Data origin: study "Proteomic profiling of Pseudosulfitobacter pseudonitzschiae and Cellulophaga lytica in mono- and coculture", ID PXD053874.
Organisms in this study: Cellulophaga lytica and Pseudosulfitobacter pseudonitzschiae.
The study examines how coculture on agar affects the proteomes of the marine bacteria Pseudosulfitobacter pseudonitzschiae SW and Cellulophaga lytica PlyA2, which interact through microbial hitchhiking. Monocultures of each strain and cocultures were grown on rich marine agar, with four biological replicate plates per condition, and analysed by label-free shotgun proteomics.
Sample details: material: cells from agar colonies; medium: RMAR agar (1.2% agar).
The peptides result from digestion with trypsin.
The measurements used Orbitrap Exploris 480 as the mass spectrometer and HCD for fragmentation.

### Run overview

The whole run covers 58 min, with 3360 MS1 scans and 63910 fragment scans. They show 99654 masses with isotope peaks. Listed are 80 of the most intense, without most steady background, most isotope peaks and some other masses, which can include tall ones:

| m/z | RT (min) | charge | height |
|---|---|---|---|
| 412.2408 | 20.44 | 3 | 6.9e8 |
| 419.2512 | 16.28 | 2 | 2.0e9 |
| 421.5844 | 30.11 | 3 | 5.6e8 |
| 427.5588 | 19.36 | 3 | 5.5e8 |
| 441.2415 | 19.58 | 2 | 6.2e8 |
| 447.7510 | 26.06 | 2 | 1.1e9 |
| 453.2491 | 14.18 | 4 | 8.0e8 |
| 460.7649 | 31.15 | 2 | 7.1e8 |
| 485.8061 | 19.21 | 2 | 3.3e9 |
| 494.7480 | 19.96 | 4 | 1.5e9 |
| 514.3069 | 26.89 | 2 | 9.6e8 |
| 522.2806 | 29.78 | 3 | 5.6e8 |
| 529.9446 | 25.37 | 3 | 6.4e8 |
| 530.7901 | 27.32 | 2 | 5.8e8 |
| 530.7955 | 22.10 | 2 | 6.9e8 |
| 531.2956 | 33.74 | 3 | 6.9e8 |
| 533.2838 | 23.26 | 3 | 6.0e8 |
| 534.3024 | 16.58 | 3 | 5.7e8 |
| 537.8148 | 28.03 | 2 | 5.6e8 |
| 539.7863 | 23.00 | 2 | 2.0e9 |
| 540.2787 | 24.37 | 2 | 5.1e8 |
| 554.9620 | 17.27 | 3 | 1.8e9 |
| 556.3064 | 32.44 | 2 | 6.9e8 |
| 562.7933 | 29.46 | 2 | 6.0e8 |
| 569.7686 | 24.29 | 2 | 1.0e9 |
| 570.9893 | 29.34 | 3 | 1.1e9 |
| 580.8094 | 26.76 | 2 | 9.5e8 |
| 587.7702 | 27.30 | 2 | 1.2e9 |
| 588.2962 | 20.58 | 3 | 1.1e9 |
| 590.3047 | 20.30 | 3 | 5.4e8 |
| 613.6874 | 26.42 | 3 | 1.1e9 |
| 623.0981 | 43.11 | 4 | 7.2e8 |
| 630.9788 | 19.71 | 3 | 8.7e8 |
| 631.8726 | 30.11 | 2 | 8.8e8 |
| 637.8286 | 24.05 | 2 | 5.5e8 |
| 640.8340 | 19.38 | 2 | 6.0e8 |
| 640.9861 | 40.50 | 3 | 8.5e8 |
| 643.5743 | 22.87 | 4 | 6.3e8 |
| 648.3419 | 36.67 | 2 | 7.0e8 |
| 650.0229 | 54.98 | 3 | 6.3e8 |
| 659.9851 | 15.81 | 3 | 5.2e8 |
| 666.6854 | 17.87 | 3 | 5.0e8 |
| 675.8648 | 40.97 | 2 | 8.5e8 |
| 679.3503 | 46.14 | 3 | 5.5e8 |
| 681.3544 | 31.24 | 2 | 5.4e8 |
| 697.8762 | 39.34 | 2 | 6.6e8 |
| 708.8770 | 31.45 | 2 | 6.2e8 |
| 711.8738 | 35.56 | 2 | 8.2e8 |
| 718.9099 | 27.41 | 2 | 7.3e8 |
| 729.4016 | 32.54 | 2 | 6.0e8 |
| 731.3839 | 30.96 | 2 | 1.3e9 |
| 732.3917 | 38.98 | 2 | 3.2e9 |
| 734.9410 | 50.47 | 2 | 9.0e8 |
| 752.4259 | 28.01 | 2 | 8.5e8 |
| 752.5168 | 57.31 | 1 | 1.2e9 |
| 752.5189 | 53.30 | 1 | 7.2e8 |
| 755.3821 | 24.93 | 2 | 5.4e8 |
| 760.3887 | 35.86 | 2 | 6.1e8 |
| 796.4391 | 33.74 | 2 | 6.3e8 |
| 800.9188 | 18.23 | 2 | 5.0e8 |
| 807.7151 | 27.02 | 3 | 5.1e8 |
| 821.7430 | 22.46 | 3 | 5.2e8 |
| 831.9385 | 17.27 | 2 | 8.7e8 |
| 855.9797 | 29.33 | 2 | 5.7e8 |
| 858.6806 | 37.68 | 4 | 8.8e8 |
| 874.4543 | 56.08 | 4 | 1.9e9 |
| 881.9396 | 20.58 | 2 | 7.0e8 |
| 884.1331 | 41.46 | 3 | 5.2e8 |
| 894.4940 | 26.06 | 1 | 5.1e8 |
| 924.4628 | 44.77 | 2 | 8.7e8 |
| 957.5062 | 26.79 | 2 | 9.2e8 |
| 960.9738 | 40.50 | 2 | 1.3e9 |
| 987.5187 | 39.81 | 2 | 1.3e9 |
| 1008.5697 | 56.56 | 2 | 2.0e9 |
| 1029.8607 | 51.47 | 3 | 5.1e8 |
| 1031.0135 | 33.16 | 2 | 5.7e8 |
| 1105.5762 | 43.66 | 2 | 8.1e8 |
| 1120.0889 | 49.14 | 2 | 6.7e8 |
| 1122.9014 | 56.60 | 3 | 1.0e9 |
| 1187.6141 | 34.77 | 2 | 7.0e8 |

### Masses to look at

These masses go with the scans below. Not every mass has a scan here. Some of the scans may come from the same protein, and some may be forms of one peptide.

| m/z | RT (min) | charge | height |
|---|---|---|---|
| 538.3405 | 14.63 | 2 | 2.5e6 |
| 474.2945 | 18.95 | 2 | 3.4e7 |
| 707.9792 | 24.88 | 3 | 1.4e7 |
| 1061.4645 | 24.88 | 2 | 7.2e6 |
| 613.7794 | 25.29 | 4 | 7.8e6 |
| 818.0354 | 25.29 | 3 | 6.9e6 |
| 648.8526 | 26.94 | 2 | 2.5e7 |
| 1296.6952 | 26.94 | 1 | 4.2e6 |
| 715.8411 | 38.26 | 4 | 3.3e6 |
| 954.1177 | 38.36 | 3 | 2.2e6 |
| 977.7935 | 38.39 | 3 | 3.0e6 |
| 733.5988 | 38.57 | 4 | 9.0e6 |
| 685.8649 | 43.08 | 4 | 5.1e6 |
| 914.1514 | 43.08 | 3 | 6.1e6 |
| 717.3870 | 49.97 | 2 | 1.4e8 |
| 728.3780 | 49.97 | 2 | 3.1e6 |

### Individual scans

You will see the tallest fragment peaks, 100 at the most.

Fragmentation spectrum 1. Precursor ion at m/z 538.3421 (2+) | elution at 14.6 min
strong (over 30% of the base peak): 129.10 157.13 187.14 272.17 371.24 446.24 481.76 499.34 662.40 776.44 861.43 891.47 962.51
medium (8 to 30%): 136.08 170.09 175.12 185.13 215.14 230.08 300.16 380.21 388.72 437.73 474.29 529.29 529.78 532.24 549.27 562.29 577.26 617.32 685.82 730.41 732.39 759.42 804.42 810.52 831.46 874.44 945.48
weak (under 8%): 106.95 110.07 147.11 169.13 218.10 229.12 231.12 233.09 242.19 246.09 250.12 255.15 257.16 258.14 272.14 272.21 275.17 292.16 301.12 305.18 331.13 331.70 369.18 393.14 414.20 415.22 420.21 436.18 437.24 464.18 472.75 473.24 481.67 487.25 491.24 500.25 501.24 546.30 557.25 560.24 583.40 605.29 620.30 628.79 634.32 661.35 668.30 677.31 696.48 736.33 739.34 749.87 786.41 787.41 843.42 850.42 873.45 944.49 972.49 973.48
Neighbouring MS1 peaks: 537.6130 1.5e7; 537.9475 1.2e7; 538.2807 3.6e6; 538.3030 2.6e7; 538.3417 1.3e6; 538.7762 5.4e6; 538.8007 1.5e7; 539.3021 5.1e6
Best match: KHNIPVLVR
Confidence: more likely than not, 75%
Annotated peaks: imm(H) = 110.07; y1 = 175.12; y2-17 = 257.16; y8^2+ = 474.29; y5 = 583.40; y6 = 696.48; y7 = 810.52
Apparently also in the isolation window: LADNYKVPR (2+, m/z 538.30): b2 = 185.13; y2 = 272.17; b3 = 300.16; y3 = 371.24; b4 = 414.20; y4 = 499.34; b5 = 577.26; y5 = 662.40; y6 = 776.44; b7 = 804.42; y7 = 891.47; y8 = 962.51

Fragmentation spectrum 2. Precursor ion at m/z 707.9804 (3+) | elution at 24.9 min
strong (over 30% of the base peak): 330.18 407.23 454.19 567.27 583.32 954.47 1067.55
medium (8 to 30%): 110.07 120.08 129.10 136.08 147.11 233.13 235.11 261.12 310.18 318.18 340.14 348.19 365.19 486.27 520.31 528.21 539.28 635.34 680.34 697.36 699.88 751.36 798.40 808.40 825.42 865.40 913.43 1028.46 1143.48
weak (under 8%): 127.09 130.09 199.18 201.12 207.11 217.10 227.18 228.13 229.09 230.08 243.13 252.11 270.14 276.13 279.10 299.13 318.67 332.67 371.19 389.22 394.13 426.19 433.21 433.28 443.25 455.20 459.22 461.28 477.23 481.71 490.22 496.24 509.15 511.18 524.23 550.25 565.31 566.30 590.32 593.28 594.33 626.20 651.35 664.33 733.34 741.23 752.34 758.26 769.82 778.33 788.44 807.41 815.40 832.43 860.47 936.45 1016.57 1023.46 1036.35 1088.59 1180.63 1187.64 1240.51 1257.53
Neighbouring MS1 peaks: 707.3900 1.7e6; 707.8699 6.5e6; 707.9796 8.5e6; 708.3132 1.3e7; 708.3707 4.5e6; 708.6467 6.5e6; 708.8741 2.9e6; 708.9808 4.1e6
Best match: AMHNLPSNNDDDYDLPYK
Confidence: almost certain, 99%
Annotated peaks: imm(H) = 110.07; y1-18 = 129.10; y1-17 = 130.09; imm(Y) = 136.08; y1 = 147.11; NL internal = 228.13; NN internal = 229.09; ND internal = 230.08; PY-28 internal = 233.13; HN internal = 252.11; PY internal = 261.12; DY internal = 279.10; PSN internal = 299.13; y2 = 310.18; b6^2+ = 332.67; b3 = 340.14; HNL internal = 365.19; y3-18 = 389.22; DDY internal = 394.13; y3 = 407.23; a4 = 426.19; b8^2+ = 433.21; b4 = 454.19; b9-17^2+ = 481.71; b9^2+ = 490.22; MHNL internal = 496.24; DDDY internal = 509.15; y4 = 520.31; PSNND internal = 528.21; b5-17 = 550.25; b5 = 567.27; y5 = 635.34; b6 = 664.33; b7-18 = 733.34; b7 = 751.36; y13-17^2+ = 769.82; y13^2+ = 778.33; y6 = 798.40; b8 = 865.40; y7 = 913.43; y8 = 1028.46; y9 = 1143.48; y10-17 = 1240.51; y10 = 1257.53
Apparently also in the isolation window: FSIIEQNPPAGNK (2+, m/z 707.87): b2 = 235.11; y3 = 318.18; b3 = 348.19; b4 = 461.28; y5 = 486.27; y6 = 583.32; b5 = 590.32; y7 = 697.36; y8 = 825.42; b7 = 832.43; y9 = 954.47; y10 = 1067.55; y11 = 1180.63

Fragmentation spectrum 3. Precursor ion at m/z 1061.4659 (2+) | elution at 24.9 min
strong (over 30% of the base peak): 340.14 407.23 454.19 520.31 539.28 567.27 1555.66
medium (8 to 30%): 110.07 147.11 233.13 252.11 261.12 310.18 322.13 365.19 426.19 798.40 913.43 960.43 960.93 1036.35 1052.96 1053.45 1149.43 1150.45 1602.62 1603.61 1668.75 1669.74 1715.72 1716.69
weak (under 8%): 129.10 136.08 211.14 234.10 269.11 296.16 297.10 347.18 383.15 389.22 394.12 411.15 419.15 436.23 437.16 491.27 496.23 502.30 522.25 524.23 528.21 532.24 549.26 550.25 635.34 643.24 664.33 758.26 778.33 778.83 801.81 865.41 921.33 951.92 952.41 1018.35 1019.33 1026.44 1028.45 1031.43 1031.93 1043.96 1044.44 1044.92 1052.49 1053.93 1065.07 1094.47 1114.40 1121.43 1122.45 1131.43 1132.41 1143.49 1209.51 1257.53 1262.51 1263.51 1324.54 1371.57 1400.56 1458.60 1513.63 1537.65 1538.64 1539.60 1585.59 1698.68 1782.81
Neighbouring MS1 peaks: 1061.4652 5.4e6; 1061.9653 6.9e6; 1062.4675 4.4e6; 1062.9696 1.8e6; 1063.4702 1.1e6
The same neutral mass as scan 2, in a different charge state and at about the same time. Recurring here: that scan's y4, y5, y6, y7, y8, y9, y10 and y13^2+.
Best match: AMHNLPSNNDDDYDLPYK
Confidence: almost certain, 99%
Annotated peaks: imm(H) = 110.07; y1-18 = 129.10; imm(Y) = 136.08; y1 = 147.11; LP internal = 211.14; PY-28 internal = 233.13; HN internal = 252.11; PY internal = 261.12; MH internal = 269.11; y2 = 310.18; b3-18 = 322.13; b3 = 340.14; HNL internal = 365.19; MHN internal = 383.15; y3-18 = 389.22; DDY internal = 394.12; y3 = 407.23; a4 = 426.19; b4-17 = 437.16; b4 = 454.19; MHNL internal = 496.23; y4-18 = 502.30; y4 = 520.31; PSNND internal = 528.21; a5 = 539.28; b5-18 = 549.26; b5-17 = 550.25; b5 = 567.27; y5 = 635.34; PSNNDD internal = 643.24; b6 = 664.33; y13^2+ = 778.33; y13^2+ iso1 = 778.83; y6 = 798.40; b14^2+ = 801.81; b8 = 865.41; y7 = 913.43; y16-17^2+ = 951.92; y16^2+ = 960.43; y16^2+ iso1 = 960.93; y8 = 1028.45; precursor-17^2+ = 1052.96; b10 = 1094.47; y9 = 1143.49; b11 = 1209.51; y10 = 1257.53; b12 = 1324.54; y11 = 1371.57; y12 = 1458.60; y13-18 = 1537.65; y13-17 = 1538.64; y13 = 1555.66; b14-17 = 1585.59; b14 = 1602.62; y14 = 1668.75; b15-17 = 1698.68; b15 = 1715.72; y15 = 1782.81

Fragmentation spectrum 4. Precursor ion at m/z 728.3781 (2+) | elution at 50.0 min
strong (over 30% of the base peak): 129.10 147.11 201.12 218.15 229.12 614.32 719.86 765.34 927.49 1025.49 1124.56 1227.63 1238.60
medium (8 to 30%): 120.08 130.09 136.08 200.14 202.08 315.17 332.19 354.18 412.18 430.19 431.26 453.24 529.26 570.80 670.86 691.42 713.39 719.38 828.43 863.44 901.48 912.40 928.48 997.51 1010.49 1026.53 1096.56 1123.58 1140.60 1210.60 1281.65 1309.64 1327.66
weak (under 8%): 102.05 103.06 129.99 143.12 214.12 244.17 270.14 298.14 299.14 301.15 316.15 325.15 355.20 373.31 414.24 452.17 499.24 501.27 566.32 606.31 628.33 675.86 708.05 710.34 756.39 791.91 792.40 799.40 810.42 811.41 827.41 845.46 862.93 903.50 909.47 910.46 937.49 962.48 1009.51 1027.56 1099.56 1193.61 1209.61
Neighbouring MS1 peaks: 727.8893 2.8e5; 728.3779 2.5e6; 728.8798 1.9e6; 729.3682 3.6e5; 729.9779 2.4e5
Best match: DISNVVDFIVNAK with a sodium ion in place of a proton (+21.982 Da); the site is not settled
Confidence: highly likely, 90%
Annotated peaks: imm(F) = 120.08; y1-18 = 129.10; y1-17 = 130.09; y1 = 147.11; y2-18 = 200.14; a2 = 201.12; SN internal = 202.08; NV internal = 214.12; y2 = 218.15; b2 = 229.12; b3-18 = 298.14; SNV internal = 301.15; y3-17 = 315.17; b3 = 316.15; y3 = 332.19; b4-18 = 412.18; b4 = 430.19; y4 = 431.26; a5 = 501.27; b5 = 529.26; y10^2+ = 570.80; y11^2+ = 614.32; b6 = 628.33; y12^2+ = 670.86; y6 = 691.42; precursor-18^2+ = 719.38; precursor-17^2+ = 719.86; b7 = 765.34; y7-18 = 810.42; y7-17 = 811.41; y7 = 828.43; y8-18 = 909.47; y8-17 = 910.46; b8 = 912.40; y8 = 927.49; b9 = 1025.49; a10 = 1096.56; y10-17 = 1123.58; b10 = 1124.56; y10 = 1140.60; y11-18 = 1209.61; y11-17 = 1210.60; y11 = 1227.63; b11 = 1238.60; a12 = 1281.65; b12 = 1309.64

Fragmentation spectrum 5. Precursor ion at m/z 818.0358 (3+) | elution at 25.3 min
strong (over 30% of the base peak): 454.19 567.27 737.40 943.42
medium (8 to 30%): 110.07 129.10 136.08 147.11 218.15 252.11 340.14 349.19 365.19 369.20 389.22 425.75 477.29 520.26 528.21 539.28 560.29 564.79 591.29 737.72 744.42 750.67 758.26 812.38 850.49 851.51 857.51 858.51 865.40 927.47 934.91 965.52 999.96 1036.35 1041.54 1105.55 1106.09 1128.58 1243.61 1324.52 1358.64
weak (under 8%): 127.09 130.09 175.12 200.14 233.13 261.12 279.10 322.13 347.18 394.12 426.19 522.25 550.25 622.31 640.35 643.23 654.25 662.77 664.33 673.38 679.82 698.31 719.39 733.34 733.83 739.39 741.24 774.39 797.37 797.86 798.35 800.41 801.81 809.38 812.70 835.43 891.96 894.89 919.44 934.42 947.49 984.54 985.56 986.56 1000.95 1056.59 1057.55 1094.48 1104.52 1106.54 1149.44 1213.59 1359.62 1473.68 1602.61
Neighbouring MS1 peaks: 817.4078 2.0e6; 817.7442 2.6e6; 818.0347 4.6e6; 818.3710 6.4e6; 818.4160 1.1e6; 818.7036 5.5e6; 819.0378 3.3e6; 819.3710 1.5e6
Compared with scan 2, this peptide measures about 330.17 Da heavier. The peaks in common include that scan's b3, b4, b5, b6, b8 and y1. Shifted by that mass: that scan's y2 to 640.35 (y5 here), y3 to 737.40 (y6 here), y4 to 850.49 (y7 here), y5 to 965.52 (y8 here), y6 to 1128.58 (y9 here).
Best match: AMHNLPSNNDDDYDLPYKMAK
Confidence: almost certain, 99%
Annotated peaks: imm(H) = 110.07; y1-18 = 129.10; y1-17 = 130.09; imm(Y) = 136.08; y1 = 147.11; y2-18 = 200.14; y2 = 218.15; PY-28 internal = 233.13; HN internal = 252.11; PY internal = 261.12; DY internal = 279.10; b3-18 = 322.13; b3 = 340.14; y3 = 349.19; HNL internal = 365.19; y6^2+ = 369.20; PYK internal = 389.22; DDY internal = 394.12; y7^2+ = 425.75; a4 = 426.19; b4 = 454.19; y4 = 477.29; PYKM internal = 520.26; PSNND internal = 528.21; b5-17 = 550.25; y9^2+ = 564.79; b5 = 567.27; PYKMA internal = 591.29; y10^2+ = 622.31; y5 = 640.35; PSNNDD internal = 643.23; b12-17^2+ = 654.25; b12^2+ = 662.77; b6 = 664.33; y11^2+ = 679.82; b7-18 = 733.34; y6 = 737.40; y19^3+ = 750.67; b14^2+ = 801.81; y7 = 850.49; b8 = 865.40; y15^2+ = 894.89; y16-18^2+ = 934.42; y16-17^2+ = 934.91; y16^2+ = 943.42; y8 = 965.52; y17^2+ = 999.96; b10 = 1094.48; y9 = 1128.58; y10 = 1243.61; b12 = 1324.52; y11 = 1358.64; b14 = 1602.61

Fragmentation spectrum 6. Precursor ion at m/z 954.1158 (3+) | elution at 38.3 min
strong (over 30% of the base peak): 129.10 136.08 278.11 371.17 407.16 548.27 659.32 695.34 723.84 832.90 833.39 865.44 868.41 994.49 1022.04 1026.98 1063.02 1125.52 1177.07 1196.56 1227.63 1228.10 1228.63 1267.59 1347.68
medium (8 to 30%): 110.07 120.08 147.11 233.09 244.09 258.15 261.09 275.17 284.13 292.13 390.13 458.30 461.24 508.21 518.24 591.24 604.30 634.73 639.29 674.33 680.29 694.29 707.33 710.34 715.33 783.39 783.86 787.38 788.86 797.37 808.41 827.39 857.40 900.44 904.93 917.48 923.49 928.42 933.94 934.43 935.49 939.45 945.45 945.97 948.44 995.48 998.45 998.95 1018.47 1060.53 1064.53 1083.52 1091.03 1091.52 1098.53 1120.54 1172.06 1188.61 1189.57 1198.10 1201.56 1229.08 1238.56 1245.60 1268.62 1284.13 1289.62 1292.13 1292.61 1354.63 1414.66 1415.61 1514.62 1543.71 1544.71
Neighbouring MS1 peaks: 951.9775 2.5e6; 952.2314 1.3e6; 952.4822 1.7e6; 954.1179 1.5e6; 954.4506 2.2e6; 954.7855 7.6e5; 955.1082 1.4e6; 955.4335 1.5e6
Best match: YNETTAKPFHQEFAAMEGLFSGEQK
Confidence: almost certain, 99%
Annotated peaks: imm(H) = 110.07; imm(F) = 120.08; y1-18 = 129.10; imm(Y) = 136.08; y1 = 147.11; NE internal = 244.09; y2-17 = 258.15; b2-17 = 261.09; y2 = 275.17; b2 = 278.11; FSG internal = 292.13; b3-17 = 390.13; b3 = 407.16; y4 = 461.24; b4 = 508.21; b9-17^2+ = 518.24; y5 = 548.27; b5-18 = 591.24; PFHQE internal = 639.29; b11^2+ = 659.32; b6 = 680.29; y6 = 695.34; b12-17^2+ = 715.33; b12^2+ = 723.84; b13-17^2+ = 788.86; b13^2+ = 797.37; y7 = 808.41; y15-18^2+ = 827.39; b14^2+ = 832.90; y8 = 865.44; b15^2+ = 868.41; y16^2+ = 904.93; b16^2+ = 933.94; precursor-17^3+ = 948.44; y9 = 994.49; b17^2+ = 998.45; b17^2+ iso1 = 998.95; y18-17^2+ = 1018.47; y18^2+ = 1026.98; b19^2+ = 1083.52; y19^2+ = 1091.03; y19^2+ iso1 = 1091.52; y10 = 1125.52; y21^2+ = 1177.07; b10 = 1189.57; y11 = 1196.56; b22^2+ = 1229.08; y12 = 1267.59; y23^2+ = 1292.13; y13 = 1414.66; y14 = 1543.71; y14 iso1 = 1544.71

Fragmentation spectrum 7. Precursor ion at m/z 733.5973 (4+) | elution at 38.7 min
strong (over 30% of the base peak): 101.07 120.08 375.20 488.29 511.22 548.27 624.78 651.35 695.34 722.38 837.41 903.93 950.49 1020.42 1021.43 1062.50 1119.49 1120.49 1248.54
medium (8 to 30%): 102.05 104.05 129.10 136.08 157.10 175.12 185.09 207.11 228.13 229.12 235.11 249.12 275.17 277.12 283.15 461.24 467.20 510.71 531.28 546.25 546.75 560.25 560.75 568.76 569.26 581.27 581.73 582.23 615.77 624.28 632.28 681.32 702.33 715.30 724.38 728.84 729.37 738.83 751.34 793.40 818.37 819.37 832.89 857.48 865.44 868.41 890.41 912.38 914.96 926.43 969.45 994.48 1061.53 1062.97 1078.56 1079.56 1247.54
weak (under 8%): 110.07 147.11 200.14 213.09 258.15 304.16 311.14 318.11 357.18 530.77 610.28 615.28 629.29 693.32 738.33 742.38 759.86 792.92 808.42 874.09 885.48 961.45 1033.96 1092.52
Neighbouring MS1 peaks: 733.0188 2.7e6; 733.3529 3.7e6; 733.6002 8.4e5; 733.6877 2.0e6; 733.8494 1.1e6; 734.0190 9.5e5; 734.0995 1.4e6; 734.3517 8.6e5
Relative to scan 6, this peptide measures about 71.03 Da heavier. Shared peaks include that scan's y1, y2, y4, y5, y6, y7, y8 and y9. Shifted by that mass, divided by the ion's charge: that scan's b13^2+ to 832.89 (b14^2+ here), b14^2+ to 868.41 (b15^2+ here), b15^2+ to 903.93 (b16^2+ here), b16^2+ to 969.45 (b17^2+ here), b17^2+ to 1033.96 (b18^2+ here).
Best match: AYNETTAKPFHQEFAAMEGLFSGEQK
Confidence: highly likely, 90%
Annotated peaks: imm(Q) = 101.07; imm(E) = 102.05; imm(M) = 104.05; imm(H) = 110.07; imm(F) = 120.08; y1-18 = 129.10; imm(Y) = 136.08; y1 = 147.11; a2 = 207.11; b2 = 235.11; y2-17 = 258.15; y2 = 275.17; MEG internal = 318.11; y4 = 461.24; y5 = 548.27; y6 = 695.34; y7 = 808.42; b14^2+ = 832.89; y8 = 865.44; b15^2+ = 868.41; b16^2+ = 903.93; b17^2+ = 969.45; y9 = 994.48; b18^2+ = 1033.96

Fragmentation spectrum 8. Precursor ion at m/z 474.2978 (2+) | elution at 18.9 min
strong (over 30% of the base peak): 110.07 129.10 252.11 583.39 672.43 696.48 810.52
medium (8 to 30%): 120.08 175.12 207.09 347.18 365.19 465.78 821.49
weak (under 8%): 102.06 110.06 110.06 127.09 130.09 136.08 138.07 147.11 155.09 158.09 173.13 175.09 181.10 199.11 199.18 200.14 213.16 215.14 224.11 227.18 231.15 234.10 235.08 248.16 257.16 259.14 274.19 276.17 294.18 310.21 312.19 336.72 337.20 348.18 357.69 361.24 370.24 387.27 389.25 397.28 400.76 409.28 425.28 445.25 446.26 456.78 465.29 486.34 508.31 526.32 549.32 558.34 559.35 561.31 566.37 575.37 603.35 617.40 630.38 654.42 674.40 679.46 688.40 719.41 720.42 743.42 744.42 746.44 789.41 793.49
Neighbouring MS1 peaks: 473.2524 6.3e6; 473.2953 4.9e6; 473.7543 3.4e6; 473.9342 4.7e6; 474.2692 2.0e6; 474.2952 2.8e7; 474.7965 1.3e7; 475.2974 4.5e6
Best match: HNIPVLVR
Confidence: highly likely, 90%
Annotated peaks: imm(H) = 110.07; y1-17 = 158.09; y1 = 175.12; VL internal = 213.16; a2 = 224.11; b2-18 = 234.10; b2-17 = 235.08; b2 = 252.11; y2-17 = 257.16; y2 = 274.19; IPV internal = 310.21; a3 = 337.20; b3-18 = 347.18; b3 = 365.19; y3-17 = 370.24; y3 = 387.27; PVLV internal = 409.28; precursor-18^2+ = 465.29; precursor-17^2+ = 465.78; y4 = 486.34; y5-17 = 566.37; y5 = 583.39; b6 = 674.40; y6-17 = 679.46; y6 = 696.48; y7-17 = 793.49; y7 = 810.52

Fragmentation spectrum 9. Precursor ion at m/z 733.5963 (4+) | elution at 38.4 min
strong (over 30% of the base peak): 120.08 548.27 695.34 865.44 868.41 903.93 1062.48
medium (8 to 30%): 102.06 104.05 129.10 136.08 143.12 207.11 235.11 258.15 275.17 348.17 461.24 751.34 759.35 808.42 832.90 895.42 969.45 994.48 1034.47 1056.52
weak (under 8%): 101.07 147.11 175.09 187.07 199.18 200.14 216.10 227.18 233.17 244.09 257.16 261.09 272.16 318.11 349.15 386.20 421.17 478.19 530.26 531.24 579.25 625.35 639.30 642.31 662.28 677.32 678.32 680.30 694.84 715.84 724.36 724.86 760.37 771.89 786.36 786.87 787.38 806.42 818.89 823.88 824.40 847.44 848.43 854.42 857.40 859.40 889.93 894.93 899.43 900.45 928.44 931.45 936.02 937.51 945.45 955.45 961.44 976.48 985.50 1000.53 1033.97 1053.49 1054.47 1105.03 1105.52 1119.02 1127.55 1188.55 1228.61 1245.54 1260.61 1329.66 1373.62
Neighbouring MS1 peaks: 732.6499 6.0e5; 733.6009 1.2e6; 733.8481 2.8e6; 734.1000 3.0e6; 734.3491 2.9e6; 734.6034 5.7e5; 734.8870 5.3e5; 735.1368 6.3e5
Same precursor as scan 7 and at about the same time. The peaks in common include scan 7's y1, y2, y4, y5, y6, y7, y8 and y9.
Best match: AYNETTAKPFHQEFAAMEGLFSGEQK
Confidence: almost certain, 99%
Annotated peaks: imm(Q) = 101.07; imm(E) = 102.06; imm(M) = 104.05; imm(F) = 120.08; y1-18 = 129.10; imm(Y) = 136.08; y1 = 147.11; EG internal = 187.07; AK internal = 200.14; a2 = 207.11; NE-28 internal = 216.10; b2 = 235.11; NE internal = 244.09; y2-18 = 257.16; y2-17 = 258.15; ME internal = 261.09; y2 = 275.17; MEG internal = 318.11; y6^2+ = 348.17; b3 = 349.15; y3-18 = 386.20; FSGE internal = 421.17; y4 = 461.24; b4 = 478.19; y5-18 = 530.26; y5-17 = 531.24; y5 = 548.27; b5 = 579.25; b6-18 = 662.28; y6-18 = 677.32; y6-17 = 678.32; b6 = 680.30; b12^2+ = 694.84; y6 = 695.34; y25^4+ = 715.84; b7 = 751.34; b13^2+ = 759.35; PFHQEF internal = 786.36; y7 = 808.42; b14-18^2+ = 823.88; b22^3+ = 824.40; b14^2+ = 832.90; y8-18 = 847.44; y8-18 iso1 = 848.43; b15-18^2+ = 859.40; y8 = 865.44; b15^2+ = 868.41; b16-18^2+ = 894.93; b16-17^2+ = 895.42; b16^2+ = 903.93; b17^2+ = 969.45; b9 = 976.48; y9 = 994.48; b18^2+ = 1033.97; b18^2+ iso1 = 1034.47; b19-18^2+ = 1053.49; b19^2+ = 1062.48; b10-18 = 1105.52; b20^2+ = 1119.02; b11 = 1260.61

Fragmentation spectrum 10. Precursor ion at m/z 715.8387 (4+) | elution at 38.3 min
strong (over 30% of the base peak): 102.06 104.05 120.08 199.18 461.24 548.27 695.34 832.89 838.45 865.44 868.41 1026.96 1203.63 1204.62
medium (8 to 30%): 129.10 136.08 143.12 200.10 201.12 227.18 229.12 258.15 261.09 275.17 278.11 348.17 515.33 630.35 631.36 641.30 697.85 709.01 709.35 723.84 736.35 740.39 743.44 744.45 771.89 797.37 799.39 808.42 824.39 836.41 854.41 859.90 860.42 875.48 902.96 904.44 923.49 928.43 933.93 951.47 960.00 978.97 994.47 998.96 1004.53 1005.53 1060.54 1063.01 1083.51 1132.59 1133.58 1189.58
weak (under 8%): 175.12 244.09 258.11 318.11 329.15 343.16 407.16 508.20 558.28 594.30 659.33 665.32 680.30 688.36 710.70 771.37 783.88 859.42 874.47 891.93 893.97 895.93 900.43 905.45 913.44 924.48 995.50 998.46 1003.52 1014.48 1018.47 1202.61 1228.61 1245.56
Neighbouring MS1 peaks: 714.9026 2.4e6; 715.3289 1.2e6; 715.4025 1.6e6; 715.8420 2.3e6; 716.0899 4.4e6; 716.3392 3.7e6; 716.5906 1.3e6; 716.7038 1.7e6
The same neutral mass as scan 6, in a different charge state and at about the same time. Recurring here: scan 6's b19^2+, y2, y4, y5, y6, y7, y8 and y9.
Best match: YNETTAKPFHQEFAAMEGLFSGEQK
Confidence: almost certain, 99%
Annotated peaks: imm(E) = 102.06; imm(M) = 104.05; imm(F) = 120.08; y1-18 = 129.10; imm(Y) = 136.08; NE internal = 244.09; QE internal = 258.11; y2-17 = 258.15; b2-17 = 261.09; y2 = 275.17; b2 = 278.11; MEG internal = 318.11; y6^2+ = 348.17; b3 = 407.16; y4 = 461.24; b4 = 508.20; y5 = 548.27; b6 = 680.30; y6 = 695.34; b12^2+ = 723.84; b13^2+ = 797.37; y7 = 808.42; b14-17^2+ = 824.39; b14^2+ = 832.89; b15-18^2+ = 859.42; b15-17^2+ = 859.90; y8 = 865.44; b15^2+ = 868.41; b16^2+ = 933.93; y9 = 994.47; b17^2+ = 998.46; b17^2+ iso1 = 998.96; y18-17^2+ = 1018.47; b18^2+ = 1026.96; b19^2+ = 1083.51; b10 = 1189.58

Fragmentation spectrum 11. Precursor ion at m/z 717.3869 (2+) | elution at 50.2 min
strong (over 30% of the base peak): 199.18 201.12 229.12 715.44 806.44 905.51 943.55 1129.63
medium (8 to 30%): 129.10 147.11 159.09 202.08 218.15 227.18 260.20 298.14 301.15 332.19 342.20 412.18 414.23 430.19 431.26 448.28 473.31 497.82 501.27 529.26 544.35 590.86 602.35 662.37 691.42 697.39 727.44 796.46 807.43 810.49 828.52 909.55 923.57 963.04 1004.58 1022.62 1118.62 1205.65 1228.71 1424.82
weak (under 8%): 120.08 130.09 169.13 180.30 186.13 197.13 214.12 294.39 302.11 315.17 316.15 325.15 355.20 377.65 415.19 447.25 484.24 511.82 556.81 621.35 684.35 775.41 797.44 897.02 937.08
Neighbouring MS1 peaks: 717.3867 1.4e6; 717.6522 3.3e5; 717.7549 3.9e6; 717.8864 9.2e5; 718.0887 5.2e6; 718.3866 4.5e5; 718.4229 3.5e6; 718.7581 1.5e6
Against scan 4, the neutral mass is about 21.98 Da lighter. Shared peaks include that scan's b3, b4, b5, y1, y2, y3, y4 and y6. Moved by the same mass: that scan's y7 to 806.44, y8 to 905.51, y10 to 1118.62, y11 to 1205.65.
Best match: DISNVVDFIVNAK
Confidence: almost certain, 99%
Annotated peaks: imm(F) = 120.08; y1-18 = 129.10; y1-17 = 130.09; y1 = 147.11; NV-28 internal = 186.13; a2 = 201.12; SN internal = 202.08; NV internal = 214.12; y2 = 218.15; b2 = 229.12; b3-18 = 298.14; SNV internal = 301.15; y3-17 = 315.17; b3 = 316.15; y3 = 332.19; b4-18 = 412.18; y4-17 = 414.23; b4 = 430.19; y4 = 431.26; a5 = 501.27; b5 = 529.26; y5 = 544.35; y6 = 691.42; y7 = 806.44; y8 = 905.51; y9 = 1004.58; y10 = 1118.62; y11 = 1205.65
Apparently also in the isolation window: IIDKKEPVVWDILENVLK (3+, m/z 717.75): b2 = 227.18; y2 = 260.20; b3 = 342.20; y4 = 473.31; y5 = 602.35; y6 = 715.44; b6 = 727.44; y7 = 828.52; y8 = 943.55; b9 = 1022.62; y9 = 1129.63; y12 = 1424.82

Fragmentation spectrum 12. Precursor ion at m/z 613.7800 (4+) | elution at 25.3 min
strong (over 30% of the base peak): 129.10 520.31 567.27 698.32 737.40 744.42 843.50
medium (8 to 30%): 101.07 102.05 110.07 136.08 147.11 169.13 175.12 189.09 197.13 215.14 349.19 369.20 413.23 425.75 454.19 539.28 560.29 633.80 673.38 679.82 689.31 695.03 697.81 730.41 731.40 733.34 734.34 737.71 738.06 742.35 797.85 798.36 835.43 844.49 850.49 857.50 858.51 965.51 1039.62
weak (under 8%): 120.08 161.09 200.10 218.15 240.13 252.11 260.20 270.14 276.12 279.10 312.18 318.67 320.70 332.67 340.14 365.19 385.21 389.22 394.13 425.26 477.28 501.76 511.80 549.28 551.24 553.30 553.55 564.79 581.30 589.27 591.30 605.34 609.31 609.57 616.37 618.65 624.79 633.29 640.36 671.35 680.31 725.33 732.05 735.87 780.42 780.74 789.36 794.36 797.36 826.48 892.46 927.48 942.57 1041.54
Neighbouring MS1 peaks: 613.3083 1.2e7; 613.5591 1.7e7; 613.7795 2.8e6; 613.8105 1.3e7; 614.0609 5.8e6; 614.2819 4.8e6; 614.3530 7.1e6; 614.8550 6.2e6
Same neutral mass as scan 5, in a different charge state and at about the same time. Recurring here: scan 5's y4, y6, y6^2+, y7, y7^2+, y8, y9^2+ and y11^2+.
Best match: AMHNLPSNNDDDYDLPYKMAK
Confidence: almost certain, 99%
Annotated peaks: imm(H) = 110.07; y1-18 = 129.10; imm(Y) = 136.08; y1 = 147.11; y2 = 218.15; b6^2+ = 332.67; b3 = 340.14; y3 = 349.19; HNL internal = 365.19; y6^2+ = 369.20; DDY internal = 394.13; y7^2+ = 425.75; b4 = 454.19; y4 = 477.28; y9^2+ = 564.79; b5 = 567.27; PYKMA internal = 591.30; y11^2+ = 679.82; b7-17 = 734.34; y6 = 737.40; y13^2+ = 794.36; y7 = 850.49; y8 = 965.51
Apparently also in the isolation window: KYGKNENDSGTAEAQIALFTHR (4+, m/z 613.31): y1 = 175.12; y2 = 312.18; y3 = 413.23; y4 = 560.29; y5 = 673.38; y6 = 744.42; y7 = 857.50

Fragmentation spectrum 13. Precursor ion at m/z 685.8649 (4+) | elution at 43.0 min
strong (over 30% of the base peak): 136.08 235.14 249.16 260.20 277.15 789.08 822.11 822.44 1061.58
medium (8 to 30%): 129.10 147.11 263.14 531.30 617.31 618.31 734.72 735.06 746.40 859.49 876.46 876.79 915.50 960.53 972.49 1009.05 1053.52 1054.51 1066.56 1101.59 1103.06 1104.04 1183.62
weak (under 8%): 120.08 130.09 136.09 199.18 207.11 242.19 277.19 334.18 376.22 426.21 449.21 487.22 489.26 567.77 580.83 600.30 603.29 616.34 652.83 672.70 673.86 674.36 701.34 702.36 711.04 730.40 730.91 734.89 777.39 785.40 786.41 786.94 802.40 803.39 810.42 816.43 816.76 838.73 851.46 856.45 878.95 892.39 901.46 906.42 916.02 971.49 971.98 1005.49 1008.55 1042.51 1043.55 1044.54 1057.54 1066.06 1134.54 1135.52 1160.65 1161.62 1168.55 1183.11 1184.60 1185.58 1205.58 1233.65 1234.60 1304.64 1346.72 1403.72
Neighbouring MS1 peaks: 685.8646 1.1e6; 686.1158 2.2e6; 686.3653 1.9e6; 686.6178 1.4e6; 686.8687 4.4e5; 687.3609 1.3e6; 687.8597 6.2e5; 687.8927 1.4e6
Best match: LYVYADGEKEIIDAVTTLKENDIK
Confidence: almost certain, 99%
Annotated peaks: y1-18 = 129.10; y1-17 = 130.09; imm(Y) = 136.08; y1 = 147.11; YV-28 internal = 235.14; y2-18 = 242.19; a2 = 249.16; y2 = 260.20; YV internal = 263.14; b2 = 277.15; VYA internal = 334.18; b3 = 376.22; VYAD internal = 449.21; KEND internal = 487.22; y4 = 489.26; y9^2+ = 531.30; y10^2+ = 580.83; y5-18 = 600.30; y11^2+ = 616.34; y5 = 618.31; y18^3+ = 672.70; y12^2+ = 673.86; y12^2+ iso1 = 674.36; y19^3+ = 711.04; y13^2+ = 730.40; y20^3+ = 734.72; y20^3+ iso1 = 735.06; y6 = 746.40; y14^2+ = 786.94; y21^3+ = 789.08; y22^3+ = 822.11; y15^2+ = 851.46; y7 = 859.49; y23^3+ = 876.46; y23^3+ iso1 = 876.79; y16^2+ = 915.50; y8 = 960.53; y18^2+ = 1008.55; y18^2+ iso1 = 1009.05; y9-17 = 1044.54; y19-17^2+ = 1057.54; y9 = 1061.58; y19^2+ = 1066.06; y20^2+ = 1101.59; y10 = 1160.65; b10 = 1168.55; y21^2+ = 1183.11; b21^2+ = 1183.62; y12 = 1346.72

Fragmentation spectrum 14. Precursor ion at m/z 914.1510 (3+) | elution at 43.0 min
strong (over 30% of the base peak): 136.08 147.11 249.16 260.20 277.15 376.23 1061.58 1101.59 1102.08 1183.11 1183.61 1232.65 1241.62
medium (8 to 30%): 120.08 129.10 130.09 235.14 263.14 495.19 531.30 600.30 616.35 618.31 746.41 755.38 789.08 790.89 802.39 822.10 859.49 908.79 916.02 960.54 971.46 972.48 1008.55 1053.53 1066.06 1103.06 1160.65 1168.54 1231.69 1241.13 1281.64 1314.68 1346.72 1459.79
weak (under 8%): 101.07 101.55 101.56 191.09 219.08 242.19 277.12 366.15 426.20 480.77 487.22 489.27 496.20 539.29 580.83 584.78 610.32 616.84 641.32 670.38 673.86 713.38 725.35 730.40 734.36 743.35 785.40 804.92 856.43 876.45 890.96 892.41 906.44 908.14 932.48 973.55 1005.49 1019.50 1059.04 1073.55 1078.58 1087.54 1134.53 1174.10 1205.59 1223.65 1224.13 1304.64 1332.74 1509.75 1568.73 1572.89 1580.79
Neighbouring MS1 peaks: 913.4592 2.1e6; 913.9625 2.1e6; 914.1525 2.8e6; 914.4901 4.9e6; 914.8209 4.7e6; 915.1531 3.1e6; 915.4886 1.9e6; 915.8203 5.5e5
The same neutral mass as scan 13, at another charge and at about the same time. Recurring here: scan 13's y13^2+, y18^2+, y19^2+, y20^2+, y21^2+, y21^3+, y22^3+ and y23^3+.
Best match: LYVYADGEKEIIDAVTTLKENDIK
Confidence: almost certain, 99%
Annotated peaks: y1-18 = 129.10; y1-17 = 130.09; imm(Y) = 136.08; y1 = 147.11; YV-28 internal = 235.14; y2-18 = 242.19; a2 = 249.16; y2 = 260.20; YV internal = 263.14; b2 = 277.15; b3 = 376.23; YVY internal = 426.20; y8^2+ = 480.77; KEND internal = 487.22; y4 = 489.27; y9^2+ = 531.30; b4 = 539.29; y10^2+ = 580.83; b10^2+ = 584.78; y5-18 = 600.30; b5 = 610.32; y11^2+ = 616.35; y5 = 618.31; b11^2+ = 641.32; y12^2+ = 673.86; b6 = 725.35; y13^2+ = 730.40; y6 = 746.41; b13^2+ = 755.38; y21^3+ = 789.08; b14^2+ = 790.89; y22^3+ = 822.10; y7 = 859.49; y23^3+ = 876.45; b16^2+ = 890.96; precursor-18^3+ = 908.14; b17-18^2+ = 932.48; y8 = 960.54; y18^2+ = 1008.55; y9 = 1061.58; y19^2+ = 1066.06; y20^2+ = 1101.59; y10 = 1160.65; b10 = 1168.54; y21-18^2+ = 1174.10; y21^2+ = 1183.11; b21^2+ = 1183.61; y22-18^2+ = 1223.65; y22-17^2+ = 1224.13; y11 = 1231.69; y22^2+ = 1232.65; b22^2+ = 1241.13; b22^2+ iso1 = 1241.62; b11 = 1281.64; y12 = 1346.72; y13 = 1459.79; b13 = 1509.75; y14 = 1572.89; b14 = 1580.79

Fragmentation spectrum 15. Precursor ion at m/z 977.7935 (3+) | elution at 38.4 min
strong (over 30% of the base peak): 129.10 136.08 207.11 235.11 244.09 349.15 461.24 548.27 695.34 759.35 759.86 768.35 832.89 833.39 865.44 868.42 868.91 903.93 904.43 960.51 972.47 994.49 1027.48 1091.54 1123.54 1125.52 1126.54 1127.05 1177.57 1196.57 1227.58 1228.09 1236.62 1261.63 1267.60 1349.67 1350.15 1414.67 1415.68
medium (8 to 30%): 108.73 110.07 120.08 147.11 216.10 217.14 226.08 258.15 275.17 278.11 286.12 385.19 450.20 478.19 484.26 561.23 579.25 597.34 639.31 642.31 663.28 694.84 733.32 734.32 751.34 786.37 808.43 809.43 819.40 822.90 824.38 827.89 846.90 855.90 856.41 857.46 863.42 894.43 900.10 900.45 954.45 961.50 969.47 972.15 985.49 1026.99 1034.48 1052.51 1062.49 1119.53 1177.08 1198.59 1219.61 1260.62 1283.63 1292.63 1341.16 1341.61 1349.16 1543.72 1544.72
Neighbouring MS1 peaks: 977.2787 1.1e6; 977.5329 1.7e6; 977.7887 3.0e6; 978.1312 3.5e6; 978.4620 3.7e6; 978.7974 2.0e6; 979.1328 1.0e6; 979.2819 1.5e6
The same neutral mass as scan 7, at another charge and at about the same time. Shared peaks include scan 7's y1, y2, y4, y5, y6, y7, y8 and y9.
Best match: AYNETTAKPFHQEFAAMEGLFSGEQK
Confidence: almost certain, 99%
Annotated peaks: imm(H) = 110.07; imm(F) = 120.08; y1-18 = 129.10; imm(Y) = 136.08; y1 = 147.11; a2 = 207.11; NE-28 internal = 216.10; NE-18 internal = 226.08; b2 = 235.11; NE internal = 244.09; y2-17 = 258.15; y2 = 275.17; YN internal = 278.11; b3 = 349.15; a4 = 450.20; y4 = 461.24; b4 = 478.19; y5 = 548.27; b5-18 = 561.23; b5 = 579.25; b12^2+ = 694.84; y6 = 695.34; b7-18 = 733.32; b13^2+ = 759.35; b13^2+ iso1 = 759.86; PFHQEF internal = 786.37; y7 = 808.43; y7 iso1 = 809.43; b14-17^2+ = 824.38; y15-17^2+ = 827.89; b14^2+ = 832.89; b14^2+ iso1 = 833.39; y8 = 865.44; b15^2+ = 868.42; b16^2+ = 903.93; b16^2+ iso1 = 904.43; b17^2+ = 969.47; y9 = 994.49; y18^2+ = 1026.99; b19^2+ = 1062.49; b10 = 1123.54; y10 = 1125.52; y20^2+ = 1126.54; y21^2+ = 1177.08; y11 = 1196.57; y22^2+ = 1227.58; b11 = 1260.62; b11 iso1 = 1261.63; y12 = 1267.60; y24^2+ = 1349.16; y13 = 1414.67; y13 iso1 = 1415.68; y14 = 1543.72; y14 iso1 = 1544.72

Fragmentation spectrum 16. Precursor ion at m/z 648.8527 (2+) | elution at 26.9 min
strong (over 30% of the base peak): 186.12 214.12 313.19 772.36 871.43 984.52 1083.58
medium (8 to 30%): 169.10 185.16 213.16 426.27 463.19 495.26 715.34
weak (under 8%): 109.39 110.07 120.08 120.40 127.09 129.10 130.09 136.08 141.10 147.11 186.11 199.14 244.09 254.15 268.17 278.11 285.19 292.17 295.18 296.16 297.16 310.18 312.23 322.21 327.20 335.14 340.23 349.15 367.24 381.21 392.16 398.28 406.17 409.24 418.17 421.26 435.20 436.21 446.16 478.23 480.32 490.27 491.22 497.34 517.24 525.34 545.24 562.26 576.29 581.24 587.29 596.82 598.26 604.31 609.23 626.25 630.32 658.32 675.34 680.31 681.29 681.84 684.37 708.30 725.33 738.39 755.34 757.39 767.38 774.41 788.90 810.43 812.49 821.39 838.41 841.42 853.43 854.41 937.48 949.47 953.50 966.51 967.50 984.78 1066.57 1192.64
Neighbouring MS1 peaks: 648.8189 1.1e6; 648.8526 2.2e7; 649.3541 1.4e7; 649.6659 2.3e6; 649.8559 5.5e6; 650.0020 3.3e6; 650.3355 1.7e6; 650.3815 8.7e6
Best match: NVVLVGGYNAYK
Confidence: almost certain, 99%
Annotated peaks: y1-18 = 129.10; y1-17 = 130.09; imm(Y) = 136.08; y1 = 147.11; VL-28 internal = 185.16; a2 = 186.12; VV internal = 199.14; VL internal = 213.16; b2 = 214.12; YN internal = 278.11; a3 = 285.19; y2-18 = 292.17; b3-18 = 295.18; b3-17 = 296.16; y2 = 310.18; VVL internal = 312.23; b3 = 313.19; LVGG internal = 327.20; GYN internal = 335.14; YNA internal = 349.15; y3 = 381.21; GGYN internal = 392.16; GYNA internal = 406.17; b4-17 = 409.24; b4 = 426.27; y4-17 = 478.23; y4 = 495.26; a5 = 497.34; b5 = 525.34; y5 = 658.32; y6 = 715.34; y7-17 = 755.34; y7 = 772.36; y8-17 = 854.41; y8 = 871.43; y9-17 = 967.50; y9 = 984.52; y10 = 1083.58

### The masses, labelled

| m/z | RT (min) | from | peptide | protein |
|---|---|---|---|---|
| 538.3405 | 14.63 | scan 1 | KHNIPVLVR (uncertain) | Amidohydrolase 3 (F0RH70), if the peptide is right |
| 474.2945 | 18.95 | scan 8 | HNIPVLVR | Amidohydrolase 3 (F0RH70) |
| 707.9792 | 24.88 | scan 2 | AMHNLPSNNDDDYDLPYK | Amidohydrolase 3 (F0RH70) |
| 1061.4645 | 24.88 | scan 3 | AMHNLPSNNDDDYDLPYK | Amidohydrolase 3 (F0RH70) |
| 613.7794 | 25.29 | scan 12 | AMHNLPSNNDDDYDLPYKMAK | Amidohydrolase 3 (F0RH70) |
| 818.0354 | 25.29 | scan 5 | AMHNLPSNNDDDYDLPYKMAK | Amidohydrolase 3 (F0RH70) |
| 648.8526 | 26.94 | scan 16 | NVVLVGGYNAYK | Amidohydrolase 3 (F0RH70) |
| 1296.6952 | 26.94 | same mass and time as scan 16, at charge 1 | NVVLVGGYNAYK | Amidohydrolase 3 (F0RH70) |
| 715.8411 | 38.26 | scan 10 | YNETTAKPFHQEFAAMEGLFSGEQK | Amidohydrolase 3 (F0RH70) |
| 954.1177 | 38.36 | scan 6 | YNETTAKPFHQEFAAMEGLFSGEQK | Amidohydrolase 3 (F0RH70) |
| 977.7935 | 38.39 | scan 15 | AYNETTAKPFHQEFAAMEGLFSGEQK | Amidohydrolase 3 (F0RH70) |
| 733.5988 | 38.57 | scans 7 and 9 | AYNETTAKPFHQEFAAMEGLFSGEQK | Amidohydrolase 3 (F0RH70) |
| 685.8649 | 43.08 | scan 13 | LYVYADGEKEIIDAVTTLKENDIK | Amidohydrolase 3 (F0RH70) |
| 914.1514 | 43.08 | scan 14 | LYVYADGEKEIIDAVTTLKENDIK | Amidohydrolase 3 (F0RH70) |
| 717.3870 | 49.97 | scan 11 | DISNVVDFIVNAK | Amidohydrolase 3 (F0RH70) |
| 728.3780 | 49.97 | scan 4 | DISNVVDFIVNAK with a sodium ion in place of a proton (+21.982 Da); the site is not settled | Amidohydrolase 3 (F0RH70) |

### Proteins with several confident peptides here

- Scans 2, 3, 4, 5, 6, 7, 8, 9, 10, 11, 12, 13, 14, 15 and 16: 8 peptides of Amidohydrolase 3 (Celly_0273, F0RH70). These scans cover residues 205-279 and 287-315 of its 431 residues. Scan 1 may belong here too.